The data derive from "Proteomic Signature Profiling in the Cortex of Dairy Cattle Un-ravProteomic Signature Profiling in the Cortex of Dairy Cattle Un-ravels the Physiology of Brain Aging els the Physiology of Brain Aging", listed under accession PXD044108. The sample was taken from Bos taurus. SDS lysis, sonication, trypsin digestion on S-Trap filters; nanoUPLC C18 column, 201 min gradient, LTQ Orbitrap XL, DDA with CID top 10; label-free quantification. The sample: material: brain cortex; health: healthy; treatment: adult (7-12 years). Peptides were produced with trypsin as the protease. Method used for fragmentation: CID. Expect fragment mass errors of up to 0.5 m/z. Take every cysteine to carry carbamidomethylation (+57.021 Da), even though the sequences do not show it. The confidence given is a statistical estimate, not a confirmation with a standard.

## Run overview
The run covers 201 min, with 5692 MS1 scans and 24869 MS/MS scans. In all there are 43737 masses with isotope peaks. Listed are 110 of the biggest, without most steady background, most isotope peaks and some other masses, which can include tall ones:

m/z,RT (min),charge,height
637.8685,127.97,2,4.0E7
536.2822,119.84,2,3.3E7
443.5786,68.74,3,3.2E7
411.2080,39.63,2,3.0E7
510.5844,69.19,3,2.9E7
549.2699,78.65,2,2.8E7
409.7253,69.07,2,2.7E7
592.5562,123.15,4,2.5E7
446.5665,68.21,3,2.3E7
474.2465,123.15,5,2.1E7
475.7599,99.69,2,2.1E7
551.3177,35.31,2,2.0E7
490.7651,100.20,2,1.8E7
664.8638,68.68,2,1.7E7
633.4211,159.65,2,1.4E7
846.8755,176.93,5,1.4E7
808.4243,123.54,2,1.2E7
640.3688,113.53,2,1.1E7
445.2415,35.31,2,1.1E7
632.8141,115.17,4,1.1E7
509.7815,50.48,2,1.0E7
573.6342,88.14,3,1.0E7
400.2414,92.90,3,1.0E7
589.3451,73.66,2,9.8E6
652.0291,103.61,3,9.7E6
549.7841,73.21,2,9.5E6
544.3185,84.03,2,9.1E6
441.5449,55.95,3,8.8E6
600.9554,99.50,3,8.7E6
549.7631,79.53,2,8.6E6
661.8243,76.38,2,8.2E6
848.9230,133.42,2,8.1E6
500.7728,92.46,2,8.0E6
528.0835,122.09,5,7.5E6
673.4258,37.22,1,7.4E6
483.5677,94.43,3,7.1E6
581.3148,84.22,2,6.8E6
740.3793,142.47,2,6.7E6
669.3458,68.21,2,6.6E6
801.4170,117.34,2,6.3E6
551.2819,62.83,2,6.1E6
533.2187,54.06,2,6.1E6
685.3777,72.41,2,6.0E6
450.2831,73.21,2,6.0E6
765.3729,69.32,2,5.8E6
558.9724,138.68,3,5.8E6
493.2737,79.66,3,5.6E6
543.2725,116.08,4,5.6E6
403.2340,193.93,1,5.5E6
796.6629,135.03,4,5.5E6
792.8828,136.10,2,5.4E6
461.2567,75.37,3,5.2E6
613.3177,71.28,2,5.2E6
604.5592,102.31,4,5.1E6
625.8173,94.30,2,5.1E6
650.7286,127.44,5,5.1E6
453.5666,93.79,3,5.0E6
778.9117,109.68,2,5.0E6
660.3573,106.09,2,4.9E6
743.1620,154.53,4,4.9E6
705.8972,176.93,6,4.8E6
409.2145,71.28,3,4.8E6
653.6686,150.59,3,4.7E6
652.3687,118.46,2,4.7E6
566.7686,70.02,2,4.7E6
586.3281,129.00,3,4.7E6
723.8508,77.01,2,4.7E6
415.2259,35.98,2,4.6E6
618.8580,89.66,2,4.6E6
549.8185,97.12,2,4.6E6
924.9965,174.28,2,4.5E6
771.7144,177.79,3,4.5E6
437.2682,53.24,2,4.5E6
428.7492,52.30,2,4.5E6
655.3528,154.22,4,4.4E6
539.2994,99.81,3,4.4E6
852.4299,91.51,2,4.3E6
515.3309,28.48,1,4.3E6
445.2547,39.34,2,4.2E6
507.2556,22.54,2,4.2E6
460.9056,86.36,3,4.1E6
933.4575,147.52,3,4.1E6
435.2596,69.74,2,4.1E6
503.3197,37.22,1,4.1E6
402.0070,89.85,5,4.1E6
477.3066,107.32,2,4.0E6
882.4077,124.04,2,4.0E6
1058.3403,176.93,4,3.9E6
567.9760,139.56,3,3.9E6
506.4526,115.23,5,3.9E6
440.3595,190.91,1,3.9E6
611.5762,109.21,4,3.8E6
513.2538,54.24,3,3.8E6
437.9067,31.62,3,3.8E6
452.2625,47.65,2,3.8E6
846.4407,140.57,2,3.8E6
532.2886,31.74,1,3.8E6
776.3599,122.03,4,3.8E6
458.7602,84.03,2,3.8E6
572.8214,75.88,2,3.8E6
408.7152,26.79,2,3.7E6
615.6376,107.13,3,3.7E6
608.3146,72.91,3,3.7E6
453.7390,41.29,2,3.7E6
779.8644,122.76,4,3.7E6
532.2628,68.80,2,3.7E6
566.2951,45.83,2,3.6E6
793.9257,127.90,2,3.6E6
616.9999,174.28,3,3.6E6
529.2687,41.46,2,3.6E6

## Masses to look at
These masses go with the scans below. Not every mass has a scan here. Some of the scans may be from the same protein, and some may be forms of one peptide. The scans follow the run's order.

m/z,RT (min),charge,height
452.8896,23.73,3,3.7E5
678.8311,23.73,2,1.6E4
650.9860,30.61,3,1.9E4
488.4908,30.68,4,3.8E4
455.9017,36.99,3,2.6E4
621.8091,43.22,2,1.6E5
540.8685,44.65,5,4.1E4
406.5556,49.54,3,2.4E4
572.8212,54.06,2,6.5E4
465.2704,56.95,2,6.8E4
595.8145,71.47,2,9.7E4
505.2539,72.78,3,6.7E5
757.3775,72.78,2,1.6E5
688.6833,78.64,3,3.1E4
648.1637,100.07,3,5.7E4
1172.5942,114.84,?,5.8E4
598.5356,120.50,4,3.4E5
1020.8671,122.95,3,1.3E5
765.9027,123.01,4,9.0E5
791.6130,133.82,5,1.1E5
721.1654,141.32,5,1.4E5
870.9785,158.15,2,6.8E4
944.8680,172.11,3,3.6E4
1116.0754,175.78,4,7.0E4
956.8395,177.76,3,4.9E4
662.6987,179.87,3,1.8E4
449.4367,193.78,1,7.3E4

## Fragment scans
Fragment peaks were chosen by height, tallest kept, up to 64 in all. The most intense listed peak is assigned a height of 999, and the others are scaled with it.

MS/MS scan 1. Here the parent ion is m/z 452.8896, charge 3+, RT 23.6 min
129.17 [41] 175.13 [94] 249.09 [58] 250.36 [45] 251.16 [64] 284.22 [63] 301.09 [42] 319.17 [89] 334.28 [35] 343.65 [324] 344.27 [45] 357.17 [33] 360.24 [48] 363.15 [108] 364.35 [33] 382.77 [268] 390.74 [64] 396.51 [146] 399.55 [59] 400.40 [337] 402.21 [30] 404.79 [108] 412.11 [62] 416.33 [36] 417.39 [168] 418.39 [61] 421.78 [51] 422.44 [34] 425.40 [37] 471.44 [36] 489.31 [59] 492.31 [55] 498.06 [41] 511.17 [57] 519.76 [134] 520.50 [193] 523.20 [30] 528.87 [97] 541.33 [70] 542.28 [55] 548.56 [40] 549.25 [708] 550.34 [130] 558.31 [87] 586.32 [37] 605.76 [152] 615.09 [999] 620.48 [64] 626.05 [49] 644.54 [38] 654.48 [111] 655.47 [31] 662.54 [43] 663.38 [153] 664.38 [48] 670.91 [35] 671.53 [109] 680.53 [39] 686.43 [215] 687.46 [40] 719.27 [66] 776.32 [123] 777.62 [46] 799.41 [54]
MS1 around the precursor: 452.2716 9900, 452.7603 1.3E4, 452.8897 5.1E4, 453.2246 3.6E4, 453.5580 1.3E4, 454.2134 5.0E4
Peak identities: 175.13 y1, 363.15 y3, 492.31 y4, 549.25 y5, 686.43 y6, 343.65 y6++, 799.41 y7, 400.40 y7++, 528.87 y9++, 586.32 y10++, 615.09 y11++, 301.09 b3, 558.31 b5, 671.53 b6, 404.79 b7++, 519.76 y9-H2O++, 605.76 y11-H2O++, 364.35 y3 13C, 550.34 y5 13C, 687.46 y6 13C
Peptide call: KGDQELHGESTR (very strong)
Protein: Cell adhesion molecule 3 (CADM3, A0A3Q1M7P7)

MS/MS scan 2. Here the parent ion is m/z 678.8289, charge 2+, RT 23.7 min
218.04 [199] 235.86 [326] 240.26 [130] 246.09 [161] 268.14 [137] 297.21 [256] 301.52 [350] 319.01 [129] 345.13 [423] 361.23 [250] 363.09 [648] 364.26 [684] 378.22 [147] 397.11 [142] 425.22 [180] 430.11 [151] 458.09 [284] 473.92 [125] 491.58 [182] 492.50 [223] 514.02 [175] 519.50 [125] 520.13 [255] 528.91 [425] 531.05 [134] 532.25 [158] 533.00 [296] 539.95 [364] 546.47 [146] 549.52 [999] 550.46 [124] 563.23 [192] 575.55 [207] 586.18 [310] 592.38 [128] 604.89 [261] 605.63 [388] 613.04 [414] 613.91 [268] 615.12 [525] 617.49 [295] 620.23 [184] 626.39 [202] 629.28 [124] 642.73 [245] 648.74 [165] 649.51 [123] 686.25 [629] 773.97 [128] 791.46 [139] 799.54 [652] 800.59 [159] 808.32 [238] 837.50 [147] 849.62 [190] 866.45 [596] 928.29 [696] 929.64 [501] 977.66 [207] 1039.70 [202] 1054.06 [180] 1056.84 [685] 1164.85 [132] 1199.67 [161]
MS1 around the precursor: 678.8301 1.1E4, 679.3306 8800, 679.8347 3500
The same neutral mass as scan 1, at another charge and at about the same time. Shared peaks include that scan's y3, y4, y5, y6, y7, y9++ and y11++.
Peak identities: 363.09 y3, 492.50 y4, 549.52 y5, 686.25 y6, 799.54 y7, 928.29 y8, 1056.84 y9, 528.91 y9++, 615.12 y11++, 808.32 b7, 791.46 b7-NH3, 550.46 y5 13C, 800.59 y7 13C
Peptide call: KGDQELHGESTR (very strong)
Protein: Cell adhesion molecule 3 (CADM3, A0A3Q1M7P7)

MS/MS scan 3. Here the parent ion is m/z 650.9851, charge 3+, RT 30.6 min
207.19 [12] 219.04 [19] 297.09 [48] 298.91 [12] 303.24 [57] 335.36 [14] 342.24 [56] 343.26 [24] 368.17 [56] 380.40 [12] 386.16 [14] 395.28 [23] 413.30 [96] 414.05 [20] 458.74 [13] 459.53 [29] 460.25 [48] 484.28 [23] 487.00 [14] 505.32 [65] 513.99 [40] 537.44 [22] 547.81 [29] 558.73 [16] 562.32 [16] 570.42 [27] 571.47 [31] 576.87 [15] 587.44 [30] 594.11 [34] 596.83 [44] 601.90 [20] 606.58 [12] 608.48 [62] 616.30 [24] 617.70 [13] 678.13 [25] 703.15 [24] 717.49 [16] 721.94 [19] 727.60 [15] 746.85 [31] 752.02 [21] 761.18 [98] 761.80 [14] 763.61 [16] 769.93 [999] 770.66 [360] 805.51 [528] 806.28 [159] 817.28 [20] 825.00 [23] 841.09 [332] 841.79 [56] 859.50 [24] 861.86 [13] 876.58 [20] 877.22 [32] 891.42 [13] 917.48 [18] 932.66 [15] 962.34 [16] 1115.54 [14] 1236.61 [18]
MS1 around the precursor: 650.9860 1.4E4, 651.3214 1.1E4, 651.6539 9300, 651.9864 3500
Peak identities: 303.24 y2, 678.13 y14++, 769.93 y16++, 805.51 y17++, 841.09 y18++, 608.48 y20+++, 342.24 b5, 413.30 b6, 825.00 b20++, 761.18 y7 or y16-H2O++
Peptide call: GAAAAAPSGPGAHSSGSAQDKR (strong)
Protein: Potassium channel tetramerization domain containing 8 (KCTD8, G3MWZ7)

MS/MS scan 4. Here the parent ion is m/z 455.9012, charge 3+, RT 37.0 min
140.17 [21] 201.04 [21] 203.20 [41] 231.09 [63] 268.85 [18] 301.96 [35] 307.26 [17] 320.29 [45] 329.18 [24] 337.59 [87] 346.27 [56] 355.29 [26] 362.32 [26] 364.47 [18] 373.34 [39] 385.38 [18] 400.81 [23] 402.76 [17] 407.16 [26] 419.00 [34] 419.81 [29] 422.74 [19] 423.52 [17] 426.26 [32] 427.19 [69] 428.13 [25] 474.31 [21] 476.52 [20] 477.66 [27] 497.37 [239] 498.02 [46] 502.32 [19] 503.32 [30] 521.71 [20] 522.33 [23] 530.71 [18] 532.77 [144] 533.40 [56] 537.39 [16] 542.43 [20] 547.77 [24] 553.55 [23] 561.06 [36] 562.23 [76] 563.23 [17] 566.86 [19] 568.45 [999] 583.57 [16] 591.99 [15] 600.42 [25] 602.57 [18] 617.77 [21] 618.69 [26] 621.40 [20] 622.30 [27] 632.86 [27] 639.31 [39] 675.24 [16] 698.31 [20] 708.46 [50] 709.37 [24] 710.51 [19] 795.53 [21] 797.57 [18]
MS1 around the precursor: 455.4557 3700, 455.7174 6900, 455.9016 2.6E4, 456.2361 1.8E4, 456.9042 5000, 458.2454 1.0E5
Peak identities: 329.18 y3, 639.31 y6, 497.37 y10++, 532.77 y11++, 568.45 y12++, 632.86 y13++, 231.09 b2, 547.77 b12++
Peptide call: TEAAAGPEGRPGPR (very strong)
Protein: Regulating synaptic membrane exocytosis 1 (RIMS1, F1N7B7)

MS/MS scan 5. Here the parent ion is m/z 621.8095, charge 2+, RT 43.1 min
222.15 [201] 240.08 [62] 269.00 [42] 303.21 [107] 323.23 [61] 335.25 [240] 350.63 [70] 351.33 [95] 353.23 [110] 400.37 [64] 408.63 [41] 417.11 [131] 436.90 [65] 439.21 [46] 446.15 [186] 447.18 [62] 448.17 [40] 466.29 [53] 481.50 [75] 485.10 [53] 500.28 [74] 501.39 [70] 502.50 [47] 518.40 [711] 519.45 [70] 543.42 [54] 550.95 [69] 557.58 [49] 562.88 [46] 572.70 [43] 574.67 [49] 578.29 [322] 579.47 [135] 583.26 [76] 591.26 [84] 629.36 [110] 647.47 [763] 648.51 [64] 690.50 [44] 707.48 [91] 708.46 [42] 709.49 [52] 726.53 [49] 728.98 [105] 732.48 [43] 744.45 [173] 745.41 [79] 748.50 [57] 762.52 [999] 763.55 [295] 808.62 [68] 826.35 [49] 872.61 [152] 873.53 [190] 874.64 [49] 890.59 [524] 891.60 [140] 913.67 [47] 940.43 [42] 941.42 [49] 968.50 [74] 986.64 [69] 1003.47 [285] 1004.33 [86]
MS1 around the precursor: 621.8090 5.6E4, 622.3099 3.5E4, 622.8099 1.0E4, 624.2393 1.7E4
Peak identities: 303.21 y2, 417.11 y3, 518.40 y4, 647.47 y5, 762.52 y6, 890.59 y7, 446.15 y7++, 1003.47 y8, 240.08 b2, 353.23 b3, 481.50 b4, 826.35 b7, 940.43 b8, 500.28 y4-H2O, 629.36 y5-H2O, 744.45 y6-H2O, 873.53 y7-NH3, 222.15 b2-H2O, 335.25 b3-H2O, 578.29 b5-H2O, 707.48 b6-H2O, 519.45 y4 13C, 579.47 b5-H2O 13C, 648.51 y5 13C, 763.55 y6 13C, 874.64 y7-NH3 13C, 891.60 y7 13C, 1004.33 y8 13C
Peptide call: [Gln->pyro-Glu]-QKLQDETNQR (very strong)
Protein: Glial fibrillary acidic protein (GFAP, Q28115)

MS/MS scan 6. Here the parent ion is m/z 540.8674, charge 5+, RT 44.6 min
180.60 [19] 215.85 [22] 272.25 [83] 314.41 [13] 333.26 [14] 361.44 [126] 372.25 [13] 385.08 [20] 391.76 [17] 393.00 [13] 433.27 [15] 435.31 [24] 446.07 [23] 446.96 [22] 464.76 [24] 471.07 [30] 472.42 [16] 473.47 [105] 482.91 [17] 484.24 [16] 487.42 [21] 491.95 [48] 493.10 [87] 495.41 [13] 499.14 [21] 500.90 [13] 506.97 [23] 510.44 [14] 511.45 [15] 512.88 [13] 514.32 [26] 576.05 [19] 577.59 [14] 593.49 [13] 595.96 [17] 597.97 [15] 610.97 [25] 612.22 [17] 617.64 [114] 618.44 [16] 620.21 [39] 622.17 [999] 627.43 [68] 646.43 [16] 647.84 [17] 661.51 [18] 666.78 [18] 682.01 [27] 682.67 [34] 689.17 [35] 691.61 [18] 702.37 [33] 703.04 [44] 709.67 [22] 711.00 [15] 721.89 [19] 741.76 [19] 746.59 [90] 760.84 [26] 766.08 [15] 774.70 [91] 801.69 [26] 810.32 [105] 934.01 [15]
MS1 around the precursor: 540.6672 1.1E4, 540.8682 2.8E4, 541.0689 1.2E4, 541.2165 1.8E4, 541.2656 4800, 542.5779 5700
Peak identities: 627.43 y5, 709.67 y13++, 473.47 y13+++, 361.44 b7++, 774.70 b15++, 810.32 b16++, 493.10 b14+++ or y8++
Peptide call: SQPSHPSGHHETPPAAPDKNPQNIR picked at isotope +1 (very weak) / SQ[Deamidated]PSHPSGHHETPPAAPDKNPQNIR (very weak) / SQPSHPSGHHETPPAAPDKN[Deamidated]PQNIR (very weak)
Protein: Neural cell adhesion molecule L1-like protein (CHL1, A0A3Q1NDP4), if the peptide is right

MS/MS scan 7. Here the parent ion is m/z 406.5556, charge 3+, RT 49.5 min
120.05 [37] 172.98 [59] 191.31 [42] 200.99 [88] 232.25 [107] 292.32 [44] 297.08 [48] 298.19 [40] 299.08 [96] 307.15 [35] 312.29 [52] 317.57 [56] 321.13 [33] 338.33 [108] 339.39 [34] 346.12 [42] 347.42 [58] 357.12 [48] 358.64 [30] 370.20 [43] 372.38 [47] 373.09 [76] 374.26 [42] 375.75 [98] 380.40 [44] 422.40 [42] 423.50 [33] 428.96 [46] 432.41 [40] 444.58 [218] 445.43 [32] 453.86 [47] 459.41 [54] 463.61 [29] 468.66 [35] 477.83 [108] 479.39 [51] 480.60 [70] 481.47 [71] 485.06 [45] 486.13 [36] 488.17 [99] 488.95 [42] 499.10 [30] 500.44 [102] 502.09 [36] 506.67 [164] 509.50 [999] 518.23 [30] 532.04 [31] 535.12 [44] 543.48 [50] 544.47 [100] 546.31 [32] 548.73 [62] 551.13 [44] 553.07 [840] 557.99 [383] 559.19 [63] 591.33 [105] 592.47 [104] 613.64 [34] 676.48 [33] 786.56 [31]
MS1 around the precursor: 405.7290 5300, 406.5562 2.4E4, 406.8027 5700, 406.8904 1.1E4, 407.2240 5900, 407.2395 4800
Peak identities: 232.25 y2, 676.48 y7, 509.50 y10++, 553.07 y11++, 200.99 b2, 500.44 y10-H2O++
Peptide call: LSEVIGSGKDGR (very strong)
Protein: Lipoamide acyltransferase component of branched-chain alpha-keto acid dehydrogenase complex, mitochondrial (DBT, P11181)

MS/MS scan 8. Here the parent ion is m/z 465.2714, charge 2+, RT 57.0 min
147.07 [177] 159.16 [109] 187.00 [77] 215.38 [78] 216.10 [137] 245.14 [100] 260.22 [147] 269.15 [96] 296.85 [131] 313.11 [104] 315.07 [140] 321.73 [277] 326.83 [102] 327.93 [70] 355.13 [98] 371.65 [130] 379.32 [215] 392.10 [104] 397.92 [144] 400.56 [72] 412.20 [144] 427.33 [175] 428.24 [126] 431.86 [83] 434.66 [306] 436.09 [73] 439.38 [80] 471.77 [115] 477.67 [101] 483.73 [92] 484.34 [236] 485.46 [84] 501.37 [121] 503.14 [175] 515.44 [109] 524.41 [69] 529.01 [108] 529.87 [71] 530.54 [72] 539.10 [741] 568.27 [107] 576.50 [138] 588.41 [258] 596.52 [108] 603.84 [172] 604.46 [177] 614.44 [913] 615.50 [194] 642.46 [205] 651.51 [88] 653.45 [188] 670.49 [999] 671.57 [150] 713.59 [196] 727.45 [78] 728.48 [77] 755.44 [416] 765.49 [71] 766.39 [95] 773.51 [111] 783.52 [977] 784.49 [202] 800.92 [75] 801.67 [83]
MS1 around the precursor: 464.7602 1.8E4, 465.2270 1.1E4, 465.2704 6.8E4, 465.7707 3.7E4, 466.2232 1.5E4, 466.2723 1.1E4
Peak identities: 147.07 y1, 260.22 y2, 773.51 y7, 427.33 b4, 484.34 b5, 670.49 b6, 783.52 b7, 614.44 y5-NH3, 765.49 b7-H2O, 159.16 imm(W), 485.46 b5 13C, 615.50 y5-NH3 13C, 671.57 b6 13C, 784.49 b7 13C
Peptide call: RAAQGWLK (very strong)
Protein: MICOS complex subunit MIC60 (IMMT, F1MXX0)

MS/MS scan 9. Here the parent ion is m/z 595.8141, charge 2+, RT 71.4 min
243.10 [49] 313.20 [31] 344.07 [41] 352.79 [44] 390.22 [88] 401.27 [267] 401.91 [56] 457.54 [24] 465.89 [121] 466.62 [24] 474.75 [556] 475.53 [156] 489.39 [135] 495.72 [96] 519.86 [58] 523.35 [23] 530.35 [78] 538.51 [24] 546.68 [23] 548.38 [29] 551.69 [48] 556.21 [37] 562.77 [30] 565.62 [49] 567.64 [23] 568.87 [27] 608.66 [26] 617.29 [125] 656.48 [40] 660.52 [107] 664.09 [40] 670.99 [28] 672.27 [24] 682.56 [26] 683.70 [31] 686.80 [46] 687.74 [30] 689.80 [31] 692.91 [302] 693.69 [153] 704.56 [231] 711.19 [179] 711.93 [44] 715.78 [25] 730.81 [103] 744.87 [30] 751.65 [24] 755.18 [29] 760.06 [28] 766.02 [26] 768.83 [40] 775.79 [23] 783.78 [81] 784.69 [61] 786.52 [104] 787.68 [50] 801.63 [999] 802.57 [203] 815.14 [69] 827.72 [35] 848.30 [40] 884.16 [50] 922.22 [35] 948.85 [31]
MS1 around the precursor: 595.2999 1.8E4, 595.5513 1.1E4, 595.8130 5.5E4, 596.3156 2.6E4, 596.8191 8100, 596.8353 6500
Peak identities: 489.39 y4, 617.29 y5, 704.56 y6, 801.63 y7, 474.75 y8++, 243.10 b2, 465.89 y8-H2O++, 390.22 b3 or y3, 401.27 y7++ or b7++, 802.57 y7 13C
Peptide call: [Acetyl]-AEFPSKVNTR (very strong)
Protein: Plasmolipin (PLLP, A6H7B0)

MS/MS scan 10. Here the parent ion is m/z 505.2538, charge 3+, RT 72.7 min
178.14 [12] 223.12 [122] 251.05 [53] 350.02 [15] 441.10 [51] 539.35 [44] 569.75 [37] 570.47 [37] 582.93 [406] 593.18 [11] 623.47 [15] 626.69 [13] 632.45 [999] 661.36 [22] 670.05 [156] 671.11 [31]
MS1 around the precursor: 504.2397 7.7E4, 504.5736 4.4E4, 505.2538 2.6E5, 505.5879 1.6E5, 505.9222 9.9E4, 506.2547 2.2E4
Peak identities: 539.35 y10++, 582.93 y11++, 632.45 y12++, 251.05 b2, 670.05 b13++, 661.36 b13-H2O++, 223.12 a2 or y4++
Peptide call: SYVSSSEMVVGGRR (strong)
Protein: Glial fibrillary acidic protein (GFAP, Q28115)

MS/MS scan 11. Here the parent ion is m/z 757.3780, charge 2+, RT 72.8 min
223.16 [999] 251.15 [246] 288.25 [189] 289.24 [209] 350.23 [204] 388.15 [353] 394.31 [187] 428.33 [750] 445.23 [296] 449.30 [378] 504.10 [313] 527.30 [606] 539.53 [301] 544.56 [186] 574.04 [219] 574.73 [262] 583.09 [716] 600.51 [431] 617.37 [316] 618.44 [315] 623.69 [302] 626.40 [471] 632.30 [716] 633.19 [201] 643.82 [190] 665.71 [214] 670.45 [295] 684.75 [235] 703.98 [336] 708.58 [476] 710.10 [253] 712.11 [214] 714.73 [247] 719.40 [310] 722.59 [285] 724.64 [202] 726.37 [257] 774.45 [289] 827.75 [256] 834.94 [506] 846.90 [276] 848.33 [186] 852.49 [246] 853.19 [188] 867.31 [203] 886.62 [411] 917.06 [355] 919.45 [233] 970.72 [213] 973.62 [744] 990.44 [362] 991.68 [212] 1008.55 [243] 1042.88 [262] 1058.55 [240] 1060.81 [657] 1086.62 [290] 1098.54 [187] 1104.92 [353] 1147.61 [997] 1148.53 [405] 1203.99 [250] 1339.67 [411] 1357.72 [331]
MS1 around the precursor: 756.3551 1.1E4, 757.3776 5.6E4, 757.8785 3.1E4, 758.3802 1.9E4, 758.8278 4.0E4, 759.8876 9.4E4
The same neutral mass as scan 10, in a different charge state and at about the same time. Shared peaks include scan 10's b2, b13++, y10++ and y12++.
Peak identities: 388.15 y3, 445.23 y4, 774.45 y7, 990.44 y9, 539.53 y10++, 632.30 y12++, 251.15 b2, 350.23 b3, 1339.67 b13, 670.45 b13++, 853.19 b8-H2O, 223.16 a2, 583.09 y11++ or a6
Peptide call: SYVSSSEMVVGGRR (very strong)
Protein: Glial fibrillary acidic protein (GFAP, Q28115)

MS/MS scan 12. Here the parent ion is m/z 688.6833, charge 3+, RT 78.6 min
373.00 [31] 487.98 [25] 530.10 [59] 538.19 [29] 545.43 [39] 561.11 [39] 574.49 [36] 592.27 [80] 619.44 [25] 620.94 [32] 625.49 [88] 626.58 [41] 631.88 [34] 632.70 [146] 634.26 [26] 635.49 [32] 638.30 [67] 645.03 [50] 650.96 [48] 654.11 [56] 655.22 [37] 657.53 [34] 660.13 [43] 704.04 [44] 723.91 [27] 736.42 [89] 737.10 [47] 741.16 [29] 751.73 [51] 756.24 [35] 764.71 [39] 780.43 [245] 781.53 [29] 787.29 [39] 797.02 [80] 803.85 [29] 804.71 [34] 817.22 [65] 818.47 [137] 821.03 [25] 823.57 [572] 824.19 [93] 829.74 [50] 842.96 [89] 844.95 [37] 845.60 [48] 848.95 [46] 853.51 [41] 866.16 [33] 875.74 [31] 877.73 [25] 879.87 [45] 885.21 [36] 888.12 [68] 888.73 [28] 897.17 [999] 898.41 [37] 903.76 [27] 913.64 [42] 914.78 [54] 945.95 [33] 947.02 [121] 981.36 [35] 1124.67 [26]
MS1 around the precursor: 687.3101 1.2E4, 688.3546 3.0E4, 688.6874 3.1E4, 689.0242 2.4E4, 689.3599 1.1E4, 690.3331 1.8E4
Peak identities: 780.43 y16++, 823.57 y17++, 897.17 y18++, 947.02 y19++, 592.27 b6
Peptide call: GNVFSSPTASGTPN[Deamidated]KETAGLK (moderate)
Protein: L-caldesmon (Q8HYY3), if the peptide is right

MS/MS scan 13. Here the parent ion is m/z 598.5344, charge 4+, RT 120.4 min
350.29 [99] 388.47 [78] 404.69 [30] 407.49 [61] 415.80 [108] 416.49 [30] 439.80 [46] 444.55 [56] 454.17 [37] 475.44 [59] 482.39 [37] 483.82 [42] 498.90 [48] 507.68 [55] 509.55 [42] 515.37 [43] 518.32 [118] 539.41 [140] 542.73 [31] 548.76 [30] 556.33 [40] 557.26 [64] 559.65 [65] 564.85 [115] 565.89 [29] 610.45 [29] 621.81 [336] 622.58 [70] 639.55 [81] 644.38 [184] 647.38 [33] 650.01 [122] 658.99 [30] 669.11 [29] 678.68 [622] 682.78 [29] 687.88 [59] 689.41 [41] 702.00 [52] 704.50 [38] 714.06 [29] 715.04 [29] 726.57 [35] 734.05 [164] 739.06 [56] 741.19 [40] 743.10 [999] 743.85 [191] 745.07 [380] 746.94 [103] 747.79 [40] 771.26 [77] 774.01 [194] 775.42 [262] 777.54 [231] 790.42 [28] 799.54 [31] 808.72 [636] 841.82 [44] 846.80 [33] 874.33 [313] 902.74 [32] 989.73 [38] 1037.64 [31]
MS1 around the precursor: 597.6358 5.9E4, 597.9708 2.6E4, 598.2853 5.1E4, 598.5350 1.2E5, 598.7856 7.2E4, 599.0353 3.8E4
Peak identities: 639.55 y5, 564.85 y9++, 621.81 y10++, 678.68 y11++, 743.10 y12++, 808.72 y13++, 539.41 y13+++, 874.33 y14++, 650.01 y16+++, 745.07 y18+++, 774.01 y19+++, 515.37 b5, 644.38 b6, 775.42 b7, 518.32 b9++, 689.41 b12++, 734.05 y12-H2O++
Peptide call: ASERAEMMELNDRFASYIEK picked at isotope +1 (moderate) / ASERAEMMELN[Deamidated]DRFASYIEK (very weak)
Protein: Glial fibrillary acidic protein (GFAP, Q28115)

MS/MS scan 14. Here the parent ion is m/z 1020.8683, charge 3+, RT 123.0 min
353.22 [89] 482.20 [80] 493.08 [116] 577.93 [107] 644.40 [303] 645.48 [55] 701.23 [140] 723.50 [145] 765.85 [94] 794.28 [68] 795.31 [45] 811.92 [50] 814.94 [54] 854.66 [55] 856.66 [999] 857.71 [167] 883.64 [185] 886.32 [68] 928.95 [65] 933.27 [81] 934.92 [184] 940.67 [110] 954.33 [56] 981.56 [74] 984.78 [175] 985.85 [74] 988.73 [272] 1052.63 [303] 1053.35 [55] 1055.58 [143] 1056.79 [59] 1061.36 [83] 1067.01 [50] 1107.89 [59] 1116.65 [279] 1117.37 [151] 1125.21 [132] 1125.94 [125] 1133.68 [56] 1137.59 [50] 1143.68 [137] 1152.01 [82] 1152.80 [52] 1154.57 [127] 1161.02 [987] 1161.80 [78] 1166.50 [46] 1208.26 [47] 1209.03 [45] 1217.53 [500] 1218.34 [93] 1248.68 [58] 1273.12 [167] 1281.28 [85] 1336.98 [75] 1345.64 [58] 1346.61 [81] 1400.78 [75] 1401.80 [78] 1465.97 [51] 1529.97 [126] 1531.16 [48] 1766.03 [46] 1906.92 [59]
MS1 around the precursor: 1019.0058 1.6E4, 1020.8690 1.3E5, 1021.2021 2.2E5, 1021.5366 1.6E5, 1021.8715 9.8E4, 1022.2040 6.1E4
Peak identities: 644.40 y6, 856.66 y8, 984.78 y9, 493.08 y9++, 1055.58 y10, 1154.57 y11, 577.93 y11++, 701.23 y13++, 1529.97 y14, 765.85 y14++, 814.94 y15++, 1766.03 y16, 883.64 y16++, 933.27 y17++, 1061.36 y19++, 1125.21 y20++, 1161.02 y21++, 1217.53 y22++, 811.92 y22+++, 1281.28 y23++, 854.66 y23+++, 940.67 b8, 1906.92 b16, 954.33 b16++, 1208.26 y22-H2O++, 1336.98 y24-H2O++, 353.22 b3-H2O, 723.50 b6-H2O, 1152.01 b20++ or y21-H2O++, 645.48 y6 13C, 857.71 y8 13C, 985.85 y9 13C, 1531.16 y14 13C
Peptide call: ELQEQLAQQQVHVEMDVAKPDLTAALR (very strong)
Protein: Glial fibrillary acidic protein (GFAP, Q28115)

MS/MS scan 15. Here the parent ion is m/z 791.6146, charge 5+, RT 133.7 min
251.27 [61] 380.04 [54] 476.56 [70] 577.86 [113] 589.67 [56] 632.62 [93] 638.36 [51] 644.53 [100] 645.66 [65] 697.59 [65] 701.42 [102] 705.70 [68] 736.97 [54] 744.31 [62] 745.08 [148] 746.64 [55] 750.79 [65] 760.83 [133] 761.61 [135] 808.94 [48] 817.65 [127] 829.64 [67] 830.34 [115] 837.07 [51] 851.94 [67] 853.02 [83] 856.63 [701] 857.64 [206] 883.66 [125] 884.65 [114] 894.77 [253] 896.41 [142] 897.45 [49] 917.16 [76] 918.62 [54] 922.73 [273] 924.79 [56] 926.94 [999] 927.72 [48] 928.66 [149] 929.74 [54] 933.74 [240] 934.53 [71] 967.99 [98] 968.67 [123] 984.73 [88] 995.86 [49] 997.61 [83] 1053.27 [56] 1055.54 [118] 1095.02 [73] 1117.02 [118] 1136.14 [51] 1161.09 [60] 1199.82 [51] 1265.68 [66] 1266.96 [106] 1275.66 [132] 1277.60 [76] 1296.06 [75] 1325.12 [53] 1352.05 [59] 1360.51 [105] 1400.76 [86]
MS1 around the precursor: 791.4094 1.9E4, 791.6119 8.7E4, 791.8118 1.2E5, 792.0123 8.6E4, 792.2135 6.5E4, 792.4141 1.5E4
Peak identities: 644.53 y6, 856.63 y8, 984.73 y9, 1055.54 y10, 577.86 y11++, 883.66 y16++, 997.61 y18++, 1161.09 y21++, 251.27 b2, 638.36 b5, 632.62 b10++, 760.83 b12++, 817.65 b13++, 853.02 b14++, 917.16 b15++, 1400.76 y13 or b23++, 857.64 y8 13C
Peptide call: IHEEEVRELQEQLAQQQ[Deamidated]VHVEMDVAKPDLTAALR (very weak) / IHEEEVRELQEQLAQQQVHVEMDVAKPDLTAALR picked at isotope +1 (very weak) / IHEEEVRELQEQLAQQ[Deamidated]QVHVEMDVAKPDLTAALR (very weak) / IHEEEVRELQEQLAQ[Deamidated]QQVHVEMDVAKPDLTAALR (very weak)
Protein: Glial fibrillary acidic protein (GFAP, Q28115)

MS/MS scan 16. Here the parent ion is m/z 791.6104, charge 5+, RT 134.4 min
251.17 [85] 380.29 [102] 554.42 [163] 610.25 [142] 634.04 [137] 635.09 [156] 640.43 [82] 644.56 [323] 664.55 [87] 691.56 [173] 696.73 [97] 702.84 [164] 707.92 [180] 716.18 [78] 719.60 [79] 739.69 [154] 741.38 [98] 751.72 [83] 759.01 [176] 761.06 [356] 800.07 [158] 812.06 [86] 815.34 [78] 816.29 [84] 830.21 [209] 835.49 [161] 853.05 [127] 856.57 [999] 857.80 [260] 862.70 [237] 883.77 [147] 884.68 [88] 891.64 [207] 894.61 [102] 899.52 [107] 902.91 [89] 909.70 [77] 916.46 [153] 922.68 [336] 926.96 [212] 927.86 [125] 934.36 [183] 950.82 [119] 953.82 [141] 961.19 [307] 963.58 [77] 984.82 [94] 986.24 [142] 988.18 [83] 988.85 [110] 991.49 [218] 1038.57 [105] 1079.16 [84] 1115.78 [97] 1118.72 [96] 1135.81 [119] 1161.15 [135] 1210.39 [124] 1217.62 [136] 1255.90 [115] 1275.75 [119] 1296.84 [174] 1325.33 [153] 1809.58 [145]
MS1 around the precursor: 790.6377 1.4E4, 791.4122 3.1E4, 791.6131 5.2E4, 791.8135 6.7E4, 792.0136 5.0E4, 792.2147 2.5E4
Peak identities: 644.56 y6, 856.57 y8, 984.82 y9, 815.34 y15++, 883.77 y16++, 1161.15 y21++, 1217.62 y22++, 251.17 b2, 380.29 b3, 1135.81 b9, 761.06 b12++, 853.05 b14++, 934.36 b23+++, 1038.57 y10-NH3, 719.60 b6-H2O, 610.25 a5
Peptide call: IHEEEVRELQEQLAQQQ[Deamidated]VHVEMDVAKPDLTAALR (very weak) / IHEEEVRELQEQLAQQ[Deamidated]QVHVEMDVAKPDLTAALR (very weak) / IHEEEVRELQEQLAQ[Deamidated]QQVHVEMDVAKPDLTAALR (very weak) / IHEEEVRELQEQLAQQQVHVEMDVAKPDLTAALR picked at isotope +1 (very weak)
Protein: Glial fibrillary acidic protein (GFAP, Q28115), if the peptide is right

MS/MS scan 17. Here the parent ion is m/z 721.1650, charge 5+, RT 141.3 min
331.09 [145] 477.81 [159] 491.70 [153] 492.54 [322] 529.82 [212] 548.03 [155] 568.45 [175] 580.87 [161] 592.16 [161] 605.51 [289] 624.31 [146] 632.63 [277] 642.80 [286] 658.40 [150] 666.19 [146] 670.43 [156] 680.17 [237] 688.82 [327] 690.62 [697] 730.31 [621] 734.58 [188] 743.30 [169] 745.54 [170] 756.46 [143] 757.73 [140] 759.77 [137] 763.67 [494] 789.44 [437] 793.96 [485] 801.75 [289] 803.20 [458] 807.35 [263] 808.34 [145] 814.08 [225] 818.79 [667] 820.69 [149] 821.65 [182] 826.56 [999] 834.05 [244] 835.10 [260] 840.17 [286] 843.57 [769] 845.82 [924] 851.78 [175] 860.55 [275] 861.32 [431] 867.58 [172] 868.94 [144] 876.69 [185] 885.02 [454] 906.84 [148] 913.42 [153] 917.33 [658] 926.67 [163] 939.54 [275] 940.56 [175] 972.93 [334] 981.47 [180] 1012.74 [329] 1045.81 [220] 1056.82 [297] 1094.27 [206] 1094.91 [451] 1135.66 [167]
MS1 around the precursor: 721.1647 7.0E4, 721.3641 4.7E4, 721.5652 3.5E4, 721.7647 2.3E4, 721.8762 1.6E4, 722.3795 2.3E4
Peak identities: 492.54 y4, 605.51 y5, 734.58 y6, 972.93 y8, 1135.66 y9, 632.63 y10++, 803.20 y13++, 917.33 y15++, 981.47 y16++, 1045.81 y17++, 1094.27 y18++, 763.67 y19+++, 845.82 y21+++, 624.31 b6, 826.56 b8, 939.54 b9, 592.16 b11++, 548.03 b15+++, 885.02 b16++, 1056.82 b19++, 940.56 b9 13C
Peptide call: ACVVHGSDLKDMTPEQLDDILKYHTEIVFAR picked at isotope +1 (strong)
Protein: Sodium/potassium-transporting ATPase subunit alpha-1 (ATP1A1, Q08DA1)

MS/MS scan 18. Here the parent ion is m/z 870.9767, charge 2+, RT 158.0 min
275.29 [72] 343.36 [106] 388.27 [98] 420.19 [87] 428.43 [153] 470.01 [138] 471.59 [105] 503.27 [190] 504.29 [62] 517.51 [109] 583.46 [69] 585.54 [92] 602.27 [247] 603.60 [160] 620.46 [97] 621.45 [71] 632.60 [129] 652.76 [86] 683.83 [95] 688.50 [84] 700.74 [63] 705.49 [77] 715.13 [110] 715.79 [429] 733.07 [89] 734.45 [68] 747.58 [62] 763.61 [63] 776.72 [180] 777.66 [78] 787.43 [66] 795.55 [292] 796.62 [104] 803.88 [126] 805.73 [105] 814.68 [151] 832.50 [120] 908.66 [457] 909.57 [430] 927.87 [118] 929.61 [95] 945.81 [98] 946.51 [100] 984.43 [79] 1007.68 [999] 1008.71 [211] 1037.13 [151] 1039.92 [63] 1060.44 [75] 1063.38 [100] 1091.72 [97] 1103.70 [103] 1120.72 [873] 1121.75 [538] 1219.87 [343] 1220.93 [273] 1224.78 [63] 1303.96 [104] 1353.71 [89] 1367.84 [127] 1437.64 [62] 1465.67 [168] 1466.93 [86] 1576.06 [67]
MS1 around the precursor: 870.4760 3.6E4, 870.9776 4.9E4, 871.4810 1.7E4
Peak identities: 388.27 y3, 517.51 y4, 632.60 y5, 795.55 y6, 908.66 y7, 1007.68 y8, 1120.72 y9, 1219.87 y10, 776.72 y14++, 620.46 b7, 832.50 b9, 1103.70 y9-NH3, 503.27 b6-H2O, 1576.06 b15-H2O, 705.49 a8, 504.29 b6-H2O 13C, 796.62 y6 13C, 1008.71 y8 13C, 1121.75 y9 13C, 1220.93 y10 13C
Peptide call: GMGGAFVLVLYDEIKK picked at isotope +1 (strong)
Protein: ADP/ATP translocase 1 (SLC25A4, P02722) (or a close relative)

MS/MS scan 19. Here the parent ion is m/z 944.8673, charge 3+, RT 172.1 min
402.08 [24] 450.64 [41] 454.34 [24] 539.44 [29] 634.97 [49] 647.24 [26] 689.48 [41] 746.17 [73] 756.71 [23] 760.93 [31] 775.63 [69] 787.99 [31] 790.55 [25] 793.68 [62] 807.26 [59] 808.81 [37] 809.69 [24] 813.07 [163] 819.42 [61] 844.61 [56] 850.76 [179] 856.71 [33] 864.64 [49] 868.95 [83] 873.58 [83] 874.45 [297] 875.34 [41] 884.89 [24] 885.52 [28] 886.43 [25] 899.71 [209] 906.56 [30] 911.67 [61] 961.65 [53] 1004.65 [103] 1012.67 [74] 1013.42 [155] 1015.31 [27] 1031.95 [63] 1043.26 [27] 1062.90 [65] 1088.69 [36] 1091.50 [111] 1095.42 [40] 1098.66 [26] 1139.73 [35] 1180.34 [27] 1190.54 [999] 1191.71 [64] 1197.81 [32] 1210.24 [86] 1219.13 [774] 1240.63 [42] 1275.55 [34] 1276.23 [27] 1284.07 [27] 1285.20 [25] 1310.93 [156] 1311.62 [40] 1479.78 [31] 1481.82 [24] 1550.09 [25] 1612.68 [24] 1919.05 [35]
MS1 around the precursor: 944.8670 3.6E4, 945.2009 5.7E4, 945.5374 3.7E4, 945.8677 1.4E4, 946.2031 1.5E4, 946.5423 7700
Peak identities: 899.71 y8, 1012.67 y9, 1240.63 y11, 775.63 y14++, 1013.42 y18++, 1062.90 y19++, 1091.50 y20++, 1190.54 y22++, 1219.13 y23++, 813.07 y23+++, 1275.55 y24++, 850.76 y24+++, 1310.93 y25++, 874.45 y25+++, 454.34 b5, 1479.78 b15, 647.24 y6-H2O, 790.55 b9-H2O
Peptide call: VIALGPTGVQFLSPVIVEIPHFASQGR (very strong)
Protein: Ankyrin-1 (ANK1, A0AAA9SPF9)

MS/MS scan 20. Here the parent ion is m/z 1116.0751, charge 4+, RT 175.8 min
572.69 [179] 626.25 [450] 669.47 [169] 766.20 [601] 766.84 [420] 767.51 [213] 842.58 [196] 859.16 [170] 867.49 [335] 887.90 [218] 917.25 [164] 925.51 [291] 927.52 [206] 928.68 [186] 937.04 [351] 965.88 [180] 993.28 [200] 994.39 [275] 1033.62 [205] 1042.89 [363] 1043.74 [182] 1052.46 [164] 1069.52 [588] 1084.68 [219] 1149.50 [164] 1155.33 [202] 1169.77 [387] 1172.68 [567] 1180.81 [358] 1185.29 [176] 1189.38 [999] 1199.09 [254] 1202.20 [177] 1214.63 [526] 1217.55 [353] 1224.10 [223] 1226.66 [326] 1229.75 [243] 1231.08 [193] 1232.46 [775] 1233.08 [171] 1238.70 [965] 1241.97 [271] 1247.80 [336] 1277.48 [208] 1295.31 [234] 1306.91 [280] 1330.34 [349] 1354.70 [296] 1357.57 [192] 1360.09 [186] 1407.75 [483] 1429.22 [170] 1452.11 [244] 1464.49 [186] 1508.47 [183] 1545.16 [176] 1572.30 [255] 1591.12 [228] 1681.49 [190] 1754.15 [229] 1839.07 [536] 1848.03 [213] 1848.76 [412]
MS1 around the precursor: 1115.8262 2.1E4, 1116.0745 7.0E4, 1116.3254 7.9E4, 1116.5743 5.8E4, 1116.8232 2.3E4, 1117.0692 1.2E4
Peak identities: 669.47 y6, 766.20 y7, 867.49 y8, 1848.76 y17, 1189.38 y22++, 1238.70 y23++, 1295.31 y24++, 842.58 b7, 1069.52 b9, 993.28 b17++, 1042.89 b18++, 1306.91 b23++, 1848.03 b33++, 1232.46 b33+++, 1330.34 b36+++, 1229.75 y23-H2O++, 1052.46 b9-NH3, 1354.70 b24-H2O++, 1839.07 b33-H2O++, 927.52 a8 or b16-H2O++
Peptide call: THLYTLILNPDNSFEILVDQSVVNSGNLLHDMTPPVNPSR picked at isotope +1 (moderate) / THLYTLILNPDN[Deamidated]SFEILVDQSVVNSGNLLHDMTPPVNPSR (very weak)
Protein: Calnexin (CANX, A7Z066), if the peptide is right

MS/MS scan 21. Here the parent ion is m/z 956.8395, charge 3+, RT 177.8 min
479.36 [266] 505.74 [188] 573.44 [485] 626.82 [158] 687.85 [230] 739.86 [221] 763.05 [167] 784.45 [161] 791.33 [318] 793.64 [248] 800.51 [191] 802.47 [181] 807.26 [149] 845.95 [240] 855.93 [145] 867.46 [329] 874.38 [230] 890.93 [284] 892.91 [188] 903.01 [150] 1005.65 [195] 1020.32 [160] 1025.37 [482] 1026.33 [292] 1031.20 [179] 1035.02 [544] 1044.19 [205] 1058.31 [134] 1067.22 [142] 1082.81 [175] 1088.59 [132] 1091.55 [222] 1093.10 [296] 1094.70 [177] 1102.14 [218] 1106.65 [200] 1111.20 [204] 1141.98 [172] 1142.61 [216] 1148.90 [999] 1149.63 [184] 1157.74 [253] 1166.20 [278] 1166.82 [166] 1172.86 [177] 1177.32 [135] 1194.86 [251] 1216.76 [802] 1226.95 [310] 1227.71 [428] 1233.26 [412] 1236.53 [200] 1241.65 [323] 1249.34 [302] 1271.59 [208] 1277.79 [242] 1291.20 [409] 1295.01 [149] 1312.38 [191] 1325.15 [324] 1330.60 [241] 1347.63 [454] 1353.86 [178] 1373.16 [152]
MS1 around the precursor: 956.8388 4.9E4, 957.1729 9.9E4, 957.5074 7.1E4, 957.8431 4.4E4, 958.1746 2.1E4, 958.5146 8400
Peak identities: 573.44 y5, 800.51 y7, 1277.79 y11, 763.05 y20+++, 1166.82 b11, 739.86 b14++, 1091.55 b20++, 1177.32 b22++, 1241.65 b23++, 1291.20 b24++, 1347.63 b25++, 1082.81 b20-H2O++, 1035.02 b19++ or y9, 1148.90 b21++ or y10
Peptide call: LGDPAEYAHLVQAIIENSFLNGEVIR (very strong)
Protein: 3-hydroxyacyl-CoA dehydrogenase type-2 (HSD17B10, O02691)

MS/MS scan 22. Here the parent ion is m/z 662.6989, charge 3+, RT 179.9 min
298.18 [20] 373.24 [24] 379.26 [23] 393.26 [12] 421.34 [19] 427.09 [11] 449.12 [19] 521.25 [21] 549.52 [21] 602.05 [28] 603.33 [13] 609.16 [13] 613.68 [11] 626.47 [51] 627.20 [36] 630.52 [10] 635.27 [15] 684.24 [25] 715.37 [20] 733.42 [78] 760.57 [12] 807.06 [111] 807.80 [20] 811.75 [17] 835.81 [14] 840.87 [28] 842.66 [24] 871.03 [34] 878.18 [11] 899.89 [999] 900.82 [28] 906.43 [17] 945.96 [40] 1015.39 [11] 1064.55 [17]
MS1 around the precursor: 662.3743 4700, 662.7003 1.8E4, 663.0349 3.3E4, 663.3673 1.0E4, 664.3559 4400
Peak identities: 627.20 y10++, 684.24 y11++, 807.06 y13++, 842.66 y14++, 871.03 y15++, 899.89 y16++
Peptide call: GMGGAFVLVLYDEIKKFV (very strong)
Protein: ADP/ATP translocase 1 (SLC25A4, P02722)

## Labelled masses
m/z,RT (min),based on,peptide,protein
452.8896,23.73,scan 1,KGDQELHGESTR,CADM3
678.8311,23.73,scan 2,KGDQELHGESTR,CADM3
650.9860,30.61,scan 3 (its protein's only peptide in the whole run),GAAAAAPSGPGAHSSGSAQDKR,KCTD8 (rests on one peptide)
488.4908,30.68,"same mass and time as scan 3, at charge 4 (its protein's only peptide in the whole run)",GAAAAAPSGPGAHSSGSAQDKR,KCTD8 (rests on one peptide)
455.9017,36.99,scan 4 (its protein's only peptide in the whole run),TEAAAGPEGRPGPR,RIMS1 (rests on one peptide)
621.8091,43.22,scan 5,[Gln->pyro-Glu]-QKLQDETNQR,GFAP
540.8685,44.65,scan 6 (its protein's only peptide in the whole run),SQPSHPSGHHETPPAAPDKNPQNIR picked at isotope +1 (only a guess),"CHL1, if the peptide is right (rests on one peptide)"
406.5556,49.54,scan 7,LSEVIGSGKDGR,DBT
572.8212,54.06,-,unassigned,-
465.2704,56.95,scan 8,RAAQGWLK,IMMT
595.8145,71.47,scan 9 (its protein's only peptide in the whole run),[Acetyl]-AEFPSKVNTR,PLLP (rests on one peptide)
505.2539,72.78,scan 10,SYVSSSEMVVGGRR,GFAP
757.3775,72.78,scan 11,SYVSSSEMVVGGRR,GFAP
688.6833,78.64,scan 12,GNVFSSPTASGTPN[Deamidated]KETAGLK (uncertain),"L-caldesmon (Q8HYY3), if the peptide is right"
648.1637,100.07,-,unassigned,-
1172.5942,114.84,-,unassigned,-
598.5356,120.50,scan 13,ASERAEMMELNDRFASYIEK picked at isotope +1 (modification uncertain),GFAP
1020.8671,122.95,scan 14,ELQEQLAQQQVHVEMDVAKPDLTAALR,GFAP
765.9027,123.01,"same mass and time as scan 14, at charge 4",ELQEQLAQQQVHVEMDVAKPDLTAALR,GFAP
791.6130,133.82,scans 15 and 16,IHEEEVRELQEQLAQQQ[Deamidated]VHVEMDVAKPDLTAALR (modification uncertain),GFAP
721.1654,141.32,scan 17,ACVVHGSDLKDMTPEQLDDILKYHTEIVFAR picked at isotope +1,ATP1A1
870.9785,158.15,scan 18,GMGGAFVLVLYDEIKK picked at isotope +1,SLC25A4 (or a close relative)
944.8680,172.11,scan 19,VIALGPTGVQFLSPVIVEIPHFASQGR,ANK1
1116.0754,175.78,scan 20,THLYTLILNPDNSFEILVDQSVVNSGNLLHDMTPPVNPSR picked at isotope +1 (uncertain),"CANX, if the peptide is right"
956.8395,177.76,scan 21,LGDPAEYAHLVQAIIENSFLNGEVIR,HSD17B10
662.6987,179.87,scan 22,GMGGAFVLVLYDEIKKFV,SLC25A4
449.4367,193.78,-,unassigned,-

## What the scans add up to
- Scans 5, 10, 11, 13, 14 and 15: 5 peptides of Glial fibrillary acidic protein (GFAP, Q28115). These scans cover residues 13-26, 63-82, 149-158 and 199-232 of its 428 residues. Scan 16 may belong here too.
- Scans 18 and 22: 2 peptides of ADP/ATP translocase 1 (SLC25A4, P02722). These scans cover residues 281-298 of its 298 residues. 1 of the peptides could also come from a close relative.